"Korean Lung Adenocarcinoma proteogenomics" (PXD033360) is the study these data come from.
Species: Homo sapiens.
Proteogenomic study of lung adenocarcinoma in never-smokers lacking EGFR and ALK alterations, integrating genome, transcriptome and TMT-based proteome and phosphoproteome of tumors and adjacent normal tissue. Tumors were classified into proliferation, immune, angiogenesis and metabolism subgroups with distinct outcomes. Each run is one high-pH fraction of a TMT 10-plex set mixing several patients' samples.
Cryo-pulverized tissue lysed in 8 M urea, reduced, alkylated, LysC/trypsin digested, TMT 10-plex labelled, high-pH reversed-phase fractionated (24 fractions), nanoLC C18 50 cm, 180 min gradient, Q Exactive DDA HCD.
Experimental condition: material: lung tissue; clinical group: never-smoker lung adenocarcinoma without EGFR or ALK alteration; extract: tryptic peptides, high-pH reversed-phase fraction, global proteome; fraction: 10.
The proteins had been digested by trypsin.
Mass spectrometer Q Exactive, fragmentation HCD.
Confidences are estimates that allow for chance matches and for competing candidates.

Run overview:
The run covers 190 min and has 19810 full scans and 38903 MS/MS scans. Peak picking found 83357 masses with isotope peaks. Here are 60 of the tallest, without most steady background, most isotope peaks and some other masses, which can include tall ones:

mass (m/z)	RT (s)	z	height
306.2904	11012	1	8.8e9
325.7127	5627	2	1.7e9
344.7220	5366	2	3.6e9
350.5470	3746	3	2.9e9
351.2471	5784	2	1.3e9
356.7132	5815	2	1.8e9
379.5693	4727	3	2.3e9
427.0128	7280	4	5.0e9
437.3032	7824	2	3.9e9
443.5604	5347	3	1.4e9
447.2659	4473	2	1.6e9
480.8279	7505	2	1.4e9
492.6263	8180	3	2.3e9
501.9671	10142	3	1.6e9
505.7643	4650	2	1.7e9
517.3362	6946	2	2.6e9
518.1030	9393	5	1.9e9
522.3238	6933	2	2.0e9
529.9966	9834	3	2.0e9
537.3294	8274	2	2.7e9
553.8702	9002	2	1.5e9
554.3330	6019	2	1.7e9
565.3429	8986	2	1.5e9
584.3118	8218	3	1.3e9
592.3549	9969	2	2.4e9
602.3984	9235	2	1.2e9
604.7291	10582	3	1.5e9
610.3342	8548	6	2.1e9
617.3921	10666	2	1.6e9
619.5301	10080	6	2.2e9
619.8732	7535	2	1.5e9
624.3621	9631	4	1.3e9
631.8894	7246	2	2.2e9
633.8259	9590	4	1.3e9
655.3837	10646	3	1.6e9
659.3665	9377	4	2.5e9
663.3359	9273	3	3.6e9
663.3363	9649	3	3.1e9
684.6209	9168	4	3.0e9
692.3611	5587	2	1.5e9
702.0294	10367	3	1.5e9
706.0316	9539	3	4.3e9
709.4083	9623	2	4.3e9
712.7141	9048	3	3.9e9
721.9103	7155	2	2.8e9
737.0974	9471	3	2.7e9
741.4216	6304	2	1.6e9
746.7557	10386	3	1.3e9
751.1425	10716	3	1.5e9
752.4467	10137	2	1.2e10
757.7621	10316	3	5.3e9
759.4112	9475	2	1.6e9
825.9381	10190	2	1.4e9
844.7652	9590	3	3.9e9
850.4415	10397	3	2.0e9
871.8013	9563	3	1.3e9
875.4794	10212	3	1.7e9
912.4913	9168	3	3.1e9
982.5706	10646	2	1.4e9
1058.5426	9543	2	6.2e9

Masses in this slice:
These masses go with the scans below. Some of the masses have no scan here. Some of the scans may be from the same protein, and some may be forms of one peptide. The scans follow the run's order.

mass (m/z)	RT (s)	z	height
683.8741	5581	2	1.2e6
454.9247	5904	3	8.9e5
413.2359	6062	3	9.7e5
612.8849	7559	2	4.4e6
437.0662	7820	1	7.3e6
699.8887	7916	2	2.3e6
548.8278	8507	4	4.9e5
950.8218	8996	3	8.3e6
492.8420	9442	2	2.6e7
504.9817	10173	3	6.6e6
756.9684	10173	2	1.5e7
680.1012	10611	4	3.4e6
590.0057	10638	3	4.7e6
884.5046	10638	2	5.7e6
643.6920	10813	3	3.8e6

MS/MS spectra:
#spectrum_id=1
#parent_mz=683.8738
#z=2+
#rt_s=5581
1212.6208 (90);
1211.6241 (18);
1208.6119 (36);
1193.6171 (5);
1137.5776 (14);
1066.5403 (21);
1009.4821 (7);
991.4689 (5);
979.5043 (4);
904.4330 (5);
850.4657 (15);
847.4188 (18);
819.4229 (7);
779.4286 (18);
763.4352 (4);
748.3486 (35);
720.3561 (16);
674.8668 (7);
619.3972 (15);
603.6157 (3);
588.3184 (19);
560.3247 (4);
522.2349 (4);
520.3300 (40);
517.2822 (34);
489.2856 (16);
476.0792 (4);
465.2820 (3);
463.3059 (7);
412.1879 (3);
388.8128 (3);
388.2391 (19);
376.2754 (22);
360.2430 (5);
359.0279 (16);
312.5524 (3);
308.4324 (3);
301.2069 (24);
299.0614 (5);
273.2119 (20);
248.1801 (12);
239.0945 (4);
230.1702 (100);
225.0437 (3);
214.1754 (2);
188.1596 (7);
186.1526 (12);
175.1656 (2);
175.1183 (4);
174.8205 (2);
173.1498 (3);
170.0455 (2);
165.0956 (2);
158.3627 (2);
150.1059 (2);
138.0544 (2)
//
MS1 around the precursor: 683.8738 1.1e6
Fragment matches: 230.1702 -> intact tag, 273.2119 -> a1, 301.2069 -> b1, 360.2430 -> a2, 376.2754 -> y1, 388.2391 -> b2, 463.3059 -> y2, 489.2856 -> a3, 517.2822 -> b3, 520.3300 -> y3, 560.3247 -> a4, 588.3184 -> b4, 619.3972 -> y4, 674.8668 -> parent-H2O++, 720.3561 -> a5, 748.3486 -> b5, 779.4286 -> y5, 819.4229 -> a6, 847.4188 -> b6, 850.4657 -> y6, 904.4330 -> b7, 979.5043 -> y7, 991.4689 -> b8, 1066.5403 -> y8
Best candidate: (tmt)-ASEAC(cam)VGSK(tmt), probability 99%
From: Lysosomal acid glucosylceramidase (GBA1, P04062)

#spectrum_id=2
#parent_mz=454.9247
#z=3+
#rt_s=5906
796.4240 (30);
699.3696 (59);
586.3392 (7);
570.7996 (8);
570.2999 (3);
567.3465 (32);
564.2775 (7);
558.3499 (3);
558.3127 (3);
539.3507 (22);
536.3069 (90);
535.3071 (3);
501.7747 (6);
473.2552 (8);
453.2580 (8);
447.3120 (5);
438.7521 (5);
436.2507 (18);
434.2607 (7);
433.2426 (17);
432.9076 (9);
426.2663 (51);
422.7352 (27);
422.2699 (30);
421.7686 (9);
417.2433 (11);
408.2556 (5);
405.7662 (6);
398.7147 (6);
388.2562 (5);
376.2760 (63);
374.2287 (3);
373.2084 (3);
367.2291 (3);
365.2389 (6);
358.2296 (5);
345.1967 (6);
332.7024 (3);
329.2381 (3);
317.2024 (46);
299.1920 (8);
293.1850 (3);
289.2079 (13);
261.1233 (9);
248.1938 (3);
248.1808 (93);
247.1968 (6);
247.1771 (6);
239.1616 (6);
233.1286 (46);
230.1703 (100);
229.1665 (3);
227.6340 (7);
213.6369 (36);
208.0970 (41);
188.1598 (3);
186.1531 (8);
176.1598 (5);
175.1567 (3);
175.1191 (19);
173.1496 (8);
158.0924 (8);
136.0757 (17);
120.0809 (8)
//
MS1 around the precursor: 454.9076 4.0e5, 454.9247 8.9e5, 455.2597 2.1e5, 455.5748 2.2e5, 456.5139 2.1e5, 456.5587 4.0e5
Fragment matches: 136.0757 -> imm(Y), 227.6340 -> b2++, 230.1703 -> intact tag, 233.1286 -> internal PY-CO, 261.1233 -> internal PY, 289.2079 -> a1, 317.2024 -> b1, 332.7024 -> b4++, 376.2760 -> y1, 398.7147 -> y4++, 426.2663 -> a2, 436.2507 -> b2-H2O, 536.3069 -> y2, 539.3507 -> a3, 567.3465 -> b3, 699.3696 -> y3, 796.4240 -> y4
Best candidate: (tmt)-SHLPYC(cam)K(tmt), probability 99%
From: Mitochondrial nucleoid-associated protein 1 (MTNAP1, Q9BSJ5)

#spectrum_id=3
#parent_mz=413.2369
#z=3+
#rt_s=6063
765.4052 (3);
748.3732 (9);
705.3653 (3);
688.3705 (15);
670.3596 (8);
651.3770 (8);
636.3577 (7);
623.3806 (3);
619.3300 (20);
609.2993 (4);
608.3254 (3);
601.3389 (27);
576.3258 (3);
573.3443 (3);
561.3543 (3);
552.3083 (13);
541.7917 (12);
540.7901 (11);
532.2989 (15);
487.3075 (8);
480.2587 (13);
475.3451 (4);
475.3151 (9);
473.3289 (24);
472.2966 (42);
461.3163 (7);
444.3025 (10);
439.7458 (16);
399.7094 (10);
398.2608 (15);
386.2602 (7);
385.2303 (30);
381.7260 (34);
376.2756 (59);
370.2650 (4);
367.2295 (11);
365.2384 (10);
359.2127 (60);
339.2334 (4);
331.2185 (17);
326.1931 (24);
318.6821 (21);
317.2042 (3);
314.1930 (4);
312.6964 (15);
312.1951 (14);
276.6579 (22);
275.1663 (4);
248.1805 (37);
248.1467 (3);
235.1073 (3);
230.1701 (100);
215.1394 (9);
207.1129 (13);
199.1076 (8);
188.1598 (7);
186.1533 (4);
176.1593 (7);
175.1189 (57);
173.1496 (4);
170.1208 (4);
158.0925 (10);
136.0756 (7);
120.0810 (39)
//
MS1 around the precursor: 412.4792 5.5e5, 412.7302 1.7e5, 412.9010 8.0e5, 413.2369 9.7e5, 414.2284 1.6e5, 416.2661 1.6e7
Fragment matches: 120.0810 -> imm(F), 158.0925 -> y1-NH3, 175.1189 -> y1, 207.1129 -> internal SF-CO, 230.1701 -> intact tag, 235.1073 -> internal SF, 275.1663 -> y4++, 314.1930 -> y2-NH3, 318.6821 -> y5++, 331.2185 -> y2, 359.2127 -> b1, 385.2303 -> y3-NH3, 439.7458 -> y7++, 444.3025 -> a2, 472.2966 -> b2, 532.2989 -> y4-NH3, 573.3443 -> a3, 601.3389 -> b3, 619.3300 -> y5-NH3, 636.3577 -> y5, 670.3596 -> b4-H2O, 688.3705 -> b4, 748.3732 -> y6-NH3, 765.4052 -> y6
Best candidate: (tmt)-EIESFARR at M+1, probability 90%

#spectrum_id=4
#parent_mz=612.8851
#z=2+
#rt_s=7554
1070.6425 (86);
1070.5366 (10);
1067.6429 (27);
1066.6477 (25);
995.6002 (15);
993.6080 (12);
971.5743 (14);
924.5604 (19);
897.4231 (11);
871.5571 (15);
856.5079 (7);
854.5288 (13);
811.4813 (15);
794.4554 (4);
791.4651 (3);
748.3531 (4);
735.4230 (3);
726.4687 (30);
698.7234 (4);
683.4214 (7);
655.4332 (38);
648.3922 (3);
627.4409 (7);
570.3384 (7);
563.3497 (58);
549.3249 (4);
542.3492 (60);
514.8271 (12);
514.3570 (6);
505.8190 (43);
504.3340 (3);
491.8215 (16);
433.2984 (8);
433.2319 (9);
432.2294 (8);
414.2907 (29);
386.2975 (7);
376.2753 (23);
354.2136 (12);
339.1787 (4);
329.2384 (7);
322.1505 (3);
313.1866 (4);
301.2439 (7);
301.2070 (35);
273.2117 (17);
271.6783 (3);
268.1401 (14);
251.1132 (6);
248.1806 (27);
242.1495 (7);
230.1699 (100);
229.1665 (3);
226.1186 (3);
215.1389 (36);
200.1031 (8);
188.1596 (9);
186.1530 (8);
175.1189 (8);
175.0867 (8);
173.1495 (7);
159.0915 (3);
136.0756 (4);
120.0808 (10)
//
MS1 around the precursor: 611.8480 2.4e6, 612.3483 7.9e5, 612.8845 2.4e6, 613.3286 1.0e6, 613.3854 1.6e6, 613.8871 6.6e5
Fragment matches: 215.1389 -> y2, 230.1699 -> intact tag, 273.2117 -> a1, 301.2070 -> b1, 313.1866 -> internal QLA, 354.2136 -> y3-NH3, 386.2975 -> a2, 414.2907 -> b2, 505.8190 -> b7++, 514.3570 -> a3, 542.3492 -> b3, 570.3384 -> y5, 627.4409 -> a4, 655.4332 -> b4, 683.4214 -> y6, 726.4687 -> b5, 794.4554 -> y7-NH3, 811.4813 -> y7, 854.5288 -> b6, 924.5604 -> y8, 993.6080 -> b7-NH3
Best candidate: (tmt)-ALQLAQRPV, probability 99%
From: Lysosomal acid glucosylceramidase (GBA1, P04062)

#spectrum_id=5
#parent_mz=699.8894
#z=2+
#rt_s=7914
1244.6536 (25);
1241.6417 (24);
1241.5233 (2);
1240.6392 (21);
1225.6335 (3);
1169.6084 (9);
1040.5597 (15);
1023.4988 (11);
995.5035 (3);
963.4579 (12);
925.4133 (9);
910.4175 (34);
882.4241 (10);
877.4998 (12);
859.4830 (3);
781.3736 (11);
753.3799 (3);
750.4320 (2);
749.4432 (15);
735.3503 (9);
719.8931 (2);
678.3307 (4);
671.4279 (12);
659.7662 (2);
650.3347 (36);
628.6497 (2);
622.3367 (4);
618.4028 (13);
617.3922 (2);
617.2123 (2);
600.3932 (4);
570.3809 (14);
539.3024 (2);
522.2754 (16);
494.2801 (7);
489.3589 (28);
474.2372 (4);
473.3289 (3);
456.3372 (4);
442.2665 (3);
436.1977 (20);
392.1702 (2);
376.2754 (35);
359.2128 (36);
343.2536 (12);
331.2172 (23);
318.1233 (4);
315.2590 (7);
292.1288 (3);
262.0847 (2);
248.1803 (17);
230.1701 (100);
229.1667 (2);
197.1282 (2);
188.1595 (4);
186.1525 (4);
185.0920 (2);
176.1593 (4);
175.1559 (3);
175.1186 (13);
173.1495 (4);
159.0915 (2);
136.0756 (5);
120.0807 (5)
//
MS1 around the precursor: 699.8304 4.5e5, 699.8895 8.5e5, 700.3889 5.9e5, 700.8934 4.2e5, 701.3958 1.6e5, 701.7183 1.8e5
Fragment matches: 136.0756 -> imm(Y), 230.1701 -> intact tag, 292.1288 -> internal YQ, 331.2172 -> a1, 359.2128 -> b1, 376.2754 -> y1, 489.3589 -> y2, 494.2801 -> a2, 522.2754 -> b2, 600.3932 -> y3-H2O, 618.4028 -> y3, 622.3367 -> a3, 650.3347 -> b3, 749.4432 -> y4, 753.3799 -> a4, 781.3736 -> b4, 859.4830 -> y5-H2O, 877.4998 -> y5, 882.4241 -> a5, 910.4175 -> b5, 995.5035 -> a6, 1023.4988 -> b6, 1040.5597 -> y6
Best candidate: (tmt)-EYQMELK(tmt), probability 99%
From: DNA repair protein RAD50 (RAD50, Q92878)

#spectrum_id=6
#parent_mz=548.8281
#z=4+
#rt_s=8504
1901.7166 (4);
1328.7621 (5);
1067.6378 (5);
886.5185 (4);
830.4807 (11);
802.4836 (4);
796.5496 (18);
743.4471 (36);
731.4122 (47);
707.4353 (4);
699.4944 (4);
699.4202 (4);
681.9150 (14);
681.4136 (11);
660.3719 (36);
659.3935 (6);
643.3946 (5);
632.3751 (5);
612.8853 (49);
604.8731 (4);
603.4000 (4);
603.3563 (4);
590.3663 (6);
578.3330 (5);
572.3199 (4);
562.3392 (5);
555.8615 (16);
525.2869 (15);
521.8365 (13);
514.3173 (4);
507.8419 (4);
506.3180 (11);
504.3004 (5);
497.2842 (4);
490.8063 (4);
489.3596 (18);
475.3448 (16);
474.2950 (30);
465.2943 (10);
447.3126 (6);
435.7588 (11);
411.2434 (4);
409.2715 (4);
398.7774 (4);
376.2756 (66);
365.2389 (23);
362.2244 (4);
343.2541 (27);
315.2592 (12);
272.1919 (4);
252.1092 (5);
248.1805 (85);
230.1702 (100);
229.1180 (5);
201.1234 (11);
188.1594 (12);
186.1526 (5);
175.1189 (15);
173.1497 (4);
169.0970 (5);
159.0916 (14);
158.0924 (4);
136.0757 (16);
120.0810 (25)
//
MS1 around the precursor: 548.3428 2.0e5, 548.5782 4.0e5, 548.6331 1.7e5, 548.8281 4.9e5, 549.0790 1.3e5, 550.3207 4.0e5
Fragment matches: 159.0916 -> imm(W), 230.1702 -> intact tag, 315.2592 -> a1, 343.2541 -> b1, 376.2756 -> y1, 398.7774 -> y5++, 474.2950 -> b2, 489.3596 -> y2, 555.8615 -> y8++, 612.8853 -> y9++, 632.3751 -> a3, 660.3719 -> b3, 681.4136 -> y10++, 681.9150 -> y10++ M+1, 699.4944 -> y4, 731.4122 -> b4, 796.5496 -> y5, 802.4836 -> a5, 830.4807 -> b5
Best candidate: (tmt)-IMWAVHNGTRPPLIK(tmt) at M+1, probability 99%
From: Mitogen-activated protein kinase kinase kinase 7 (MAP3K7, O43318)

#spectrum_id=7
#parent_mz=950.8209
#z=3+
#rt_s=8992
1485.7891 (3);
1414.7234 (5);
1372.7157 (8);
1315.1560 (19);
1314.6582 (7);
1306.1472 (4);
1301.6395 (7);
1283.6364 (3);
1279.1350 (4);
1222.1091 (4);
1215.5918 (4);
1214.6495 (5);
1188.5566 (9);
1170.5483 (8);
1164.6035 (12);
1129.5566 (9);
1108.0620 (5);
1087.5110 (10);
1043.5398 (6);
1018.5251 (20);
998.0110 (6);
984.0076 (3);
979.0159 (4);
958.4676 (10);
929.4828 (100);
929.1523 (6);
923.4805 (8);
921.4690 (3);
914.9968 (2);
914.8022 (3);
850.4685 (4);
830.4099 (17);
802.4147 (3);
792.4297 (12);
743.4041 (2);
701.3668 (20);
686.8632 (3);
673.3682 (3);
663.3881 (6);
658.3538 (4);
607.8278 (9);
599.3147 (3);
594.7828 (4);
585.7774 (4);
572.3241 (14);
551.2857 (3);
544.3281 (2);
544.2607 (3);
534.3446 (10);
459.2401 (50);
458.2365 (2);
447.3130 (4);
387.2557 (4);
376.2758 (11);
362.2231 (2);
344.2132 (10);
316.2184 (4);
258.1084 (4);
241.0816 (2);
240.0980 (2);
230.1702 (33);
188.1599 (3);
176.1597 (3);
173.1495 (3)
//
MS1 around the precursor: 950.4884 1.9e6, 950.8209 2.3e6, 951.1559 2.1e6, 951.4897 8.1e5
Fragment matches: 230.1702 -> intact tag, 240.0980 -> internal EQ-H2O, 258.1084 -> internal EQ, 316.2184 -> a1, 344.2132 -> b1, 376.2758 -> y1, 447.3130 -> y2, 459.2401 -> b2, 534.3446 -> y3, 544.3281 -> a3, 572.3241 -> b3, 663.3881 -> y4, 673.3682 -> a4, 701.3668 -> b4, 792.4297 -> y5, 802.4147 -> a5, 830.4099 -> b5, 921.4690 -> y6, 929.4828 -> parent-CH4SO+++, 958.4676 -> b6, 1018.5251 -> y7, 1087.5110 -> b7, 1170.5483 -> b8-H2O, 1188.5566 -> b8, 1214.6495 -> y9-CH4SO, 1283.6364 -> b9-H2O, 1301.6395 -> b9, 1372.7157 -> y11-CH4SO, 1414.7234 -> b10
Best candidate: (tmt)-NDIEEQETLLGTIM(ox)PEEESAK(tmt), probability 90%
From: DNA repair protein RAD50 (RAD50, Q92878)

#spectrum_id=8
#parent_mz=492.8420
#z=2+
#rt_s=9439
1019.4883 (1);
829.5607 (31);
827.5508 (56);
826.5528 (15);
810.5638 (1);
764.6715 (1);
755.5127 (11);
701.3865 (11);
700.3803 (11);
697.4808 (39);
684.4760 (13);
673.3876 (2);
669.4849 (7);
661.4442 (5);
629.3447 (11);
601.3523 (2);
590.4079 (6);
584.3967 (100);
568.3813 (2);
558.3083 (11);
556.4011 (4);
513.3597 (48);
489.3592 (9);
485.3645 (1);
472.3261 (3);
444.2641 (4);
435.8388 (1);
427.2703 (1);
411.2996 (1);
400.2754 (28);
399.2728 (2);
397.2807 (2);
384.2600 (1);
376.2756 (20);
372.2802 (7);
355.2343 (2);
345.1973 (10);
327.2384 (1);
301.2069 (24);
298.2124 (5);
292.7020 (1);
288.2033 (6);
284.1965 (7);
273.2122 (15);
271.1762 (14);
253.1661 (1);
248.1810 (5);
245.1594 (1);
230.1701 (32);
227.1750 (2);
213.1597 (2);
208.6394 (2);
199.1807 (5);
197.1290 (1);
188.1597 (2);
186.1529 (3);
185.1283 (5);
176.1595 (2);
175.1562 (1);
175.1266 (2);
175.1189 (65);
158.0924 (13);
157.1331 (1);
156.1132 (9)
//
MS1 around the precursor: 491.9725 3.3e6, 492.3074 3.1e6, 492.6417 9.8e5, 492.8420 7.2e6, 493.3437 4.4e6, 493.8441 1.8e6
Fragment matches: 157.1331 -> internal LA-CO, 158.0924 -> y1-NH3, 175.1189 -> y1, 185.1283 -> internal LA, 199.1807 -> internal LL-CO, 213.1597 -> internal VL, 227.1750 -> internal LL, 230.1701 -> intact tag, 271.1762 -> y2-NH3, 273.2122 -> a1, 284.1965 -> internal VLA, 288.2033 -> y2, 298.2124 -> internal LAL, 301.2069 -> b1, 372.2802 -> a2, 384.2600 -> y3-NH3, 397.2807 -> internal VLAL, 400.2754 -> b2, 411.2996 -> internal LALL, 472.3261 -> y4, 485.3645 -> a3, 513.3597 -> b3, 556.4011 -> a4, 568.3813 -> y5-NH3, 584.3967 -> b4, 669.4849 -> a5, 684.4760 -> y6, 697.4808 -> b5, 810.5638 -> b6
Best candidate: (tmt)-AVLALLR, probability 95%
From: C-type lectin domain family 14 member A (CLEC14A, Q86T13)

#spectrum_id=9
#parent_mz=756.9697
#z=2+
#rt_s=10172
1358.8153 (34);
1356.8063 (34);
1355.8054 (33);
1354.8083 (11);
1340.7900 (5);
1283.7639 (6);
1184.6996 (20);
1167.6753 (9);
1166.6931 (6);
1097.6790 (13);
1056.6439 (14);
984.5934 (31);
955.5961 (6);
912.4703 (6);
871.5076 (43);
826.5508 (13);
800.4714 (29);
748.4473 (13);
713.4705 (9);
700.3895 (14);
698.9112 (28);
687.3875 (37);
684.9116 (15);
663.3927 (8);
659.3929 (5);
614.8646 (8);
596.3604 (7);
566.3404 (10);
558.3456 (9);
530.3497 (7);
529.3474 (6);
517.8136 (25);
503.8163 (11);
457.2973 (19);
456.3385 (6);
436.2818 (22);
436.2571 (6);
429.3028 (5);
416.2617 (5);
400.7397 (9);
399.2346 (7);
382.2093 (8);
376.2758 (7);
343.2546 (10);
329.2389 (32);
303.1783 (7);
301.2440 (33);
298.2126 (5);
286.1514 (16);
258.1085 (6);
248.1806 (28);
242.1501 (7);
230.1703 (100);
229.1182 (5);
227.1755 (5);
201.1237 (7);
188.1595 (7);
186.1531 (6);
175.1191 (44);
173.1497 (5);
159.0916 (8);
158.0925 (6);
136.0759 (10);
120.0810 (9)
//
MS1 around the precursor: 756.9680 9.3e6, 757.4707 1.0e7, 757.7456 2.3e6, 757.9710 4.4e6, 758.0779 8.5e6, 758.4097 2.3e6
Fragment matches: 158.0925 -> y1-NH3, 175.1191 -> y1, 227.1755 -> internal LL, 230.1703 -> intact tag, 242.1501 -> internal LQ, 286.1514 -> y2-NH3, 298.2126 -> internal IAL, 301.2440 -> a1, 303.1783 -> y2, 329.2389 -> b1, 399.2346 -> y3-NH3, 416.2617 -> y3, 429.3028 -> a2, 457.2973 -> b2, 529.3474 -> y4, 530.3497 -> a3, 558.3456 -> b3, 659.3929 -> a4, 687.3875 -> b4, 713.4705 -> y6, 800.4714 -> b5, 826.5508 -> y7, 871.5076 -> b6, 955.5961 -> y8, 984.5934 -> b7, 1056.6439 -> y9, 1097.6790 -> b8, 1166.6931 -> y10-H2O, 1167.6753 -> y10-NH3, 1184.6996 -> y10
Best candidate: (tmt)-VQTEIALLLQR, probability 99%
From: Mitogen-activated protein kinase kinase kinase 7 (MAP3K7, O43318)

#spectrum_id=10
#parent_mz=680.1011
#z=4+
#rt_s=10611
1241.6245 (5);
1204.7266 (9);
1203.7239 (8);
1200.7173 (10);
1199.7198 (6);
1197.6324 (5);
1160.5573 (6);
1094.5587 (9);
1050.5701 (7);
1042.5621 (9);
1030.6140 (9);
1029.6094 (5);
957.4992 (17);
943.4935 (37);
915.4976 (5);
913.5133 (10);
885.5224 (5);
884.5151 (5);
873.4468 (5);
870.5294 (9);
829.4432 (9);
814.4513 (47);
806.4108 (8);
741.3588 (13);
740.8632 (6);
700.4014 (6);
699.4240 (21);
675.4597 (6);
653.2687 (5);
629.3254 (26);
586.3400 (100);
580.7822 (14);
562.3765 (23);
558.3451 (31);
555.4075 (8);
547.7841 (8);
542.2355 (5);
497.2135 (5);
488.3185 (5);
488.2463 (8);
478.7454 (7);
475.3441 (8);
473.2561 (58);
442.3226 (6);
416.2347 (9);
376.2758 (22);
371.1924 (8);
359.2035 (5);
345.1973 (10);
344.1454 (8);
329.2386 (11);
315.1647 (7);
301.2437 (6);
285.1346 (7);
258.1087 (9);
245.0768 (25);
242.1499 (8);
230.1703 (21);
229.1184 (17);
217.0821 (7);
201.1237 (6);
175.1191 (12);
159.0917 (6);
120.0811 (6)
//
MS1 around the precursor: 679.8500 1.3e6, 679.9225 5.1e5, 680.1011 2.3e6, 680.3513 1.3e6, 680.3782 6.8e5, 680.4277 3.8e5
Fragment matches: 120.0811 -> imm(F), 175.1191 -> y1, 230.1703 -> intact tag, 242.1499 -> internal AGL, 344.1454 -> internal DEV, 345.1973 -> b1, 359.2035 -> y3-CH4SO, 371.1924 -> internal IQE, 416.2347 -> b2, 473.2561 -> b3, 488.2463 -> y4-CH4SO, 542.2355 -> internal QEFH, 558.3451 -> a4, 586.3400 -> b4, 699.4240 -> b5, 700.4014 -> y6-CH4SO, 814.4513 -> b6, 829.4432 -> y7-CH4SO, 915.4976 -> a7, 943.4935 -> b7, 957.4992 -> y8-CH4SO, 1042.5621 -> b8, 1094.5587 -> y9-CH4SO, 1241.6245 -> y10-CH4SO
Best candidate: (tmt)-DAGLLDEVIQEFHQELVETM(ox)R, probability 90%
From: Glucocorticoid modulatory element-binding protein 2 (GMEB2, Q9UKD1)

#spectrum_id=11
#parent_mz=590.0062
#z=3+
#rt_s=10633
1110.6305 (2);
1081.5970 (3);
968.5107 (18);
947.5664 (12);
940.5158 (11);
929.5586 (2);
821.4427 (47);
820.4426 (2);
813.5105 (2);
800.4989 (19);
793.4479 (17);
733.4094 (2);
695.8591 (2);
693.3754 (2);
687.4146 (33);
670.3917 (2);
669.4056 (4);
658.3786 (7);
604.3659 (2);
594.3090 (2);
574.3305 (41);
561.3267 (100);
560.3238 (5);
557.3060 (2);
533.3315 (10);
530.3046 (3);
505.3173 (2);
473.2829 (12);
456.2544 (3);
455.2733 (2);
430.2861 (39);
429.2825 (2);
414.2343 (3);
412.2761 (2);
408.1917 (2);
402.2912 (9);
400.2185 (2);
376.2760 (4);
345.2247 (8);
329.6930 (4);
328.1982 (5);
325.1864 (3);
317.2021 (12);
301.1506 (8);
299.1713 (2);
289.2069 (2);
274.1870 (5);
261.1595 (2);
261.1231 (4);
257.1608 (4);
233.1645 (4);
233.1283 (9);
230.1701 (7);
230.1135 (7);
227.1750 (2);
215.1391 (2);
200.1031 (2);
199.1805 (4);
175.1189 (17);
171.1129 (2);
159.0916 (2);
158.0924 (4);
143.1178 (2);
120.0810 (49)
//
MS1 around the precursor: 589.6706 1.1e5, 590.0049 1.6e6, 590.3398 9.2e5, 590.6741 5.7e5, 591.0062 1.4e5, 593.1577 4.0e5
Fragment matches: 120.0810 -> imm(F), 143.1178 -> internal AV-CO, 158.0924 -> y1-NH3, 171.1129 -> internal AV, 175.1189 -> y1, 199.1805 -> internal LL-CO, 200.1031 -> internal QA, 215.1391 -> internal LT, 227.1750 -> internal LL, 230.1135 -> internal TQ, 230.1701 -> intact tag, 233.1283 -> internal PY-CO, 233.1645 -> internal FL-CO, 257.1608 -> y2-NH3, 261.1231 -> internal PY, 261.1595 -> internal FL, 274.1870 -> y2, 289.2069 -> a1, 299.1713 -> internal QAV, 301.1506 -> internal TQA, 317.2021 -> b1, 328.1982 -> y3-NH3, 345.2247 -> y3, 400.2185 -> internal TQAV, 402.2912 -> a2, 408.1917 -> internal PYF, 412.2761 -> b2-H2O, 414.2343 -> internal LTQA, 430.2861 -> b2, 455.2733 -> y4-H2O, 456.2544 -> y4-NH3, 473.2829 -> y4, 533.3315 -> a3, 557.3060 -> y5-NH3, 561.3267 -> b3, 574.3305 -> y5, 658.3786 -> b4, 669.4056 -> y6-H2O, 670.3917 -> y6-NH3, 687.4146 -> y6, 793.4479 -> a5, 800.4989 -> y7, 821.4427 -> b5, 929.5586 -> y8-H2O, 940.5158 -> a6, 947.5664 -> y8, 968.5107 -> b6, 1081.5970 -> b7, 1110.6305 -> y9
Best candidate: (tmt)-SLMPYFLLTQAVR, probability 99%
From: 26S proteasome non-ATPase regulatory subunit 3 (PSMD3, O43242)

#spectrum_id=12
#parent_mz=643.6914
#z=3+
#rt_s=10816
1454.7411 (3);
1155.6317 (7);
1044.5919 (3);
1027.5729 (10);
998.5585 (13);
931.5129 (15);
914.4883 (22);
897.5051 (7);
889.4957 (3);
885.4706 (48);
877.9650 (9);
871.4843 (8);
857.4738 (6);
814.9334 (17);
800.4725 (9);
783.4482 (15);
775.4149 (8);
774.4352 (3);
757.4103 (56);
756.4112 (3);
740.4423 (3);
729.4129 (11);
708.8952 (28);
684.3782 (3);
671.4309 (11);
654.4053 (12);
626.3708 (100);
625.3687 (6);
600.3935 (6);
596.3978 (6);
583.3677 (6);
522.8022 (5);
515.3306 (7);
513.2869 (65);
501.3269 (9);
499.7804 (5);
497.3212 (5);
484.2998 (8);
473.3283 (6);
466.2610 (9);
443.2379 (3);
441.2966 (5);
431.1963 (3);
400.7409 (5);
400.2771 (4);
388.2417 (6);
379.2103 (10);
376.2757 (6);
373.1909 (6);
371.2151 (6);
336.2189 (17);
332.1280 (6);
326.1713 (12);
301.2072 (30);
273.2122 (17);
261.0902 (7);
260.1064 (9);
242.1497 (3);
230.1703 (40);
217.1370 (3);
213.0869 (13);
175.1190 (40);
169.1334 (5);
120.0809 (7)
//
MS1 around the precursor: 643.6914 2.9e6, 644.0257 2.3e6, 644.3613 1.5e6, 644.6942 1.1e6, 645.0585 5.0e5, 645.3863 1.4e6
Fragment matches: 175.1190 -> y1, 213.0869 -> internal PD, 230.1703 -> intact tag, 242.1497 -> internal QI, 260.1064 -> internal MQ, 261.0902 -> internal ME, 273.2122 -> a1, 301.2072 -> b1, 326.1713 -> internal PDL, 332.1280 -> internal MEA, 336.2189 -> y6++, 371.2151 -> y3-NH3, 373.1909 -> internal LMQ, 388.2417 -> y3, 400.7409 -> y7++, 431.1963 -> internal MEAV, 466.2610 -> y8++, 484.2998 -> y4-NH3, 501.3269 -> y4, 513.2869 -> b3, 522.8022 -> y9++, 583.3677 -> y5-NH3, 600.3935 -> y5, 626.3708 -> b4, 654.4053 -> y6-NH3, 671.4309 -> y6, 708.8952 -> y12++, 729.4129 -> a5, 757.4103 -> b5, 783.4482 -> y7-NH3, 800.4725 -> y7, 814.9334 -> y14++, 857.4738 -> a6, 885.4706 -> b6, 914.4883 -> y8-NH3, 931.5129 -> y8, 998.5585 -> b7, 1027.5729 -> y9-NH3, 1044.5919 -> y9, 1155.6317 -> y10-NH3
Best candidate: (tmt)-APDLMQIMEAVLGRR, probability 99%
From: Villin-like protein (VILL, O15195)

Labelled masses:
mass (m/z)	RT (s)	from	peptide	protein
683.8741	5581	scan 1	(tmt)-ASEAC(cam)VGSK(tmt)	GBA1
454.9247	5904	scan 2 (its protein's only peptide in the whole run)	(tmt)-SHLPYC(cam)K(tmt)	MTNAP1 (rests on one peptide)
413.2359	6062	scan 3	(tmt)-EIESFARR at M+1	-
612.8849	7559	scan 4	(tmt)-ALQLAQRPV	GBA1
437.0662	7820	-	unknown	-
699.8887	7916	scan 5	(tmt)-EYQMELK(tmt)	RAD50
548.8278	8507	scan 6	(tmt)-IMWAVHNGTRPPLIK(tmt) at M+1	MAP3K7
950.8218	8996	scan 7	(tmt)-NDIEEQETLLGTIM(ox)PEEESAK(tmt)	RAD50
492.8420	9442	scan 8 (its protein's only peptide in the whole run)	(tmt)-AVLALLR	CLEC14A (rests on one peptide)
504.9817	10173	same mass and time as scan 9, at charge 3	(tmt)-VQTEIALLLQR	MAP3K7
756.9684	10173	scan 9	(tmt)-VQTEIALLLQR	MAP3K7
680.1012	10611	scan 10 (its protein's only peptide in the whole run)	(tmt)-DAGLLDEVIQEFHQELVETM(ox)R	GMEB2 (rests on one peptide)
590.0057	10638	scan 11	(tmt)-SLMPYFLLTQAVR	PSMD3
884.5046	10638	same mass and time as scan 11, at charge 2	(tmt)-SLMPYFLLTQAVR	PSMD3
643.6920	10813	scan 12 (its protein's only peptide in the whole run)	(tmt)-APDLMQIMEAVLGRR	VILL (rests on one peptide)

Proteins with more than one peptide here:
- Scans 1 and 4: 2 peptides of Lysosomal acid glucosylceramidase (GBA1, P04062). These scans cover residues 203-211 and 377-385 of its 536 residues.
- Scans 5 and 7: 2 peptides of DNA repair protein RAD50 (RAD50, Q92878). These scans cover residues 205-211 and 766-786 of its 1312 residues.
- Scans 6 and 9: 2 peptides of Mitogen-activated protein kinase kinase kinase 7 (MAP3K7, O43318). These scans cover residues 239-253 and 536-546 of its 606 residues.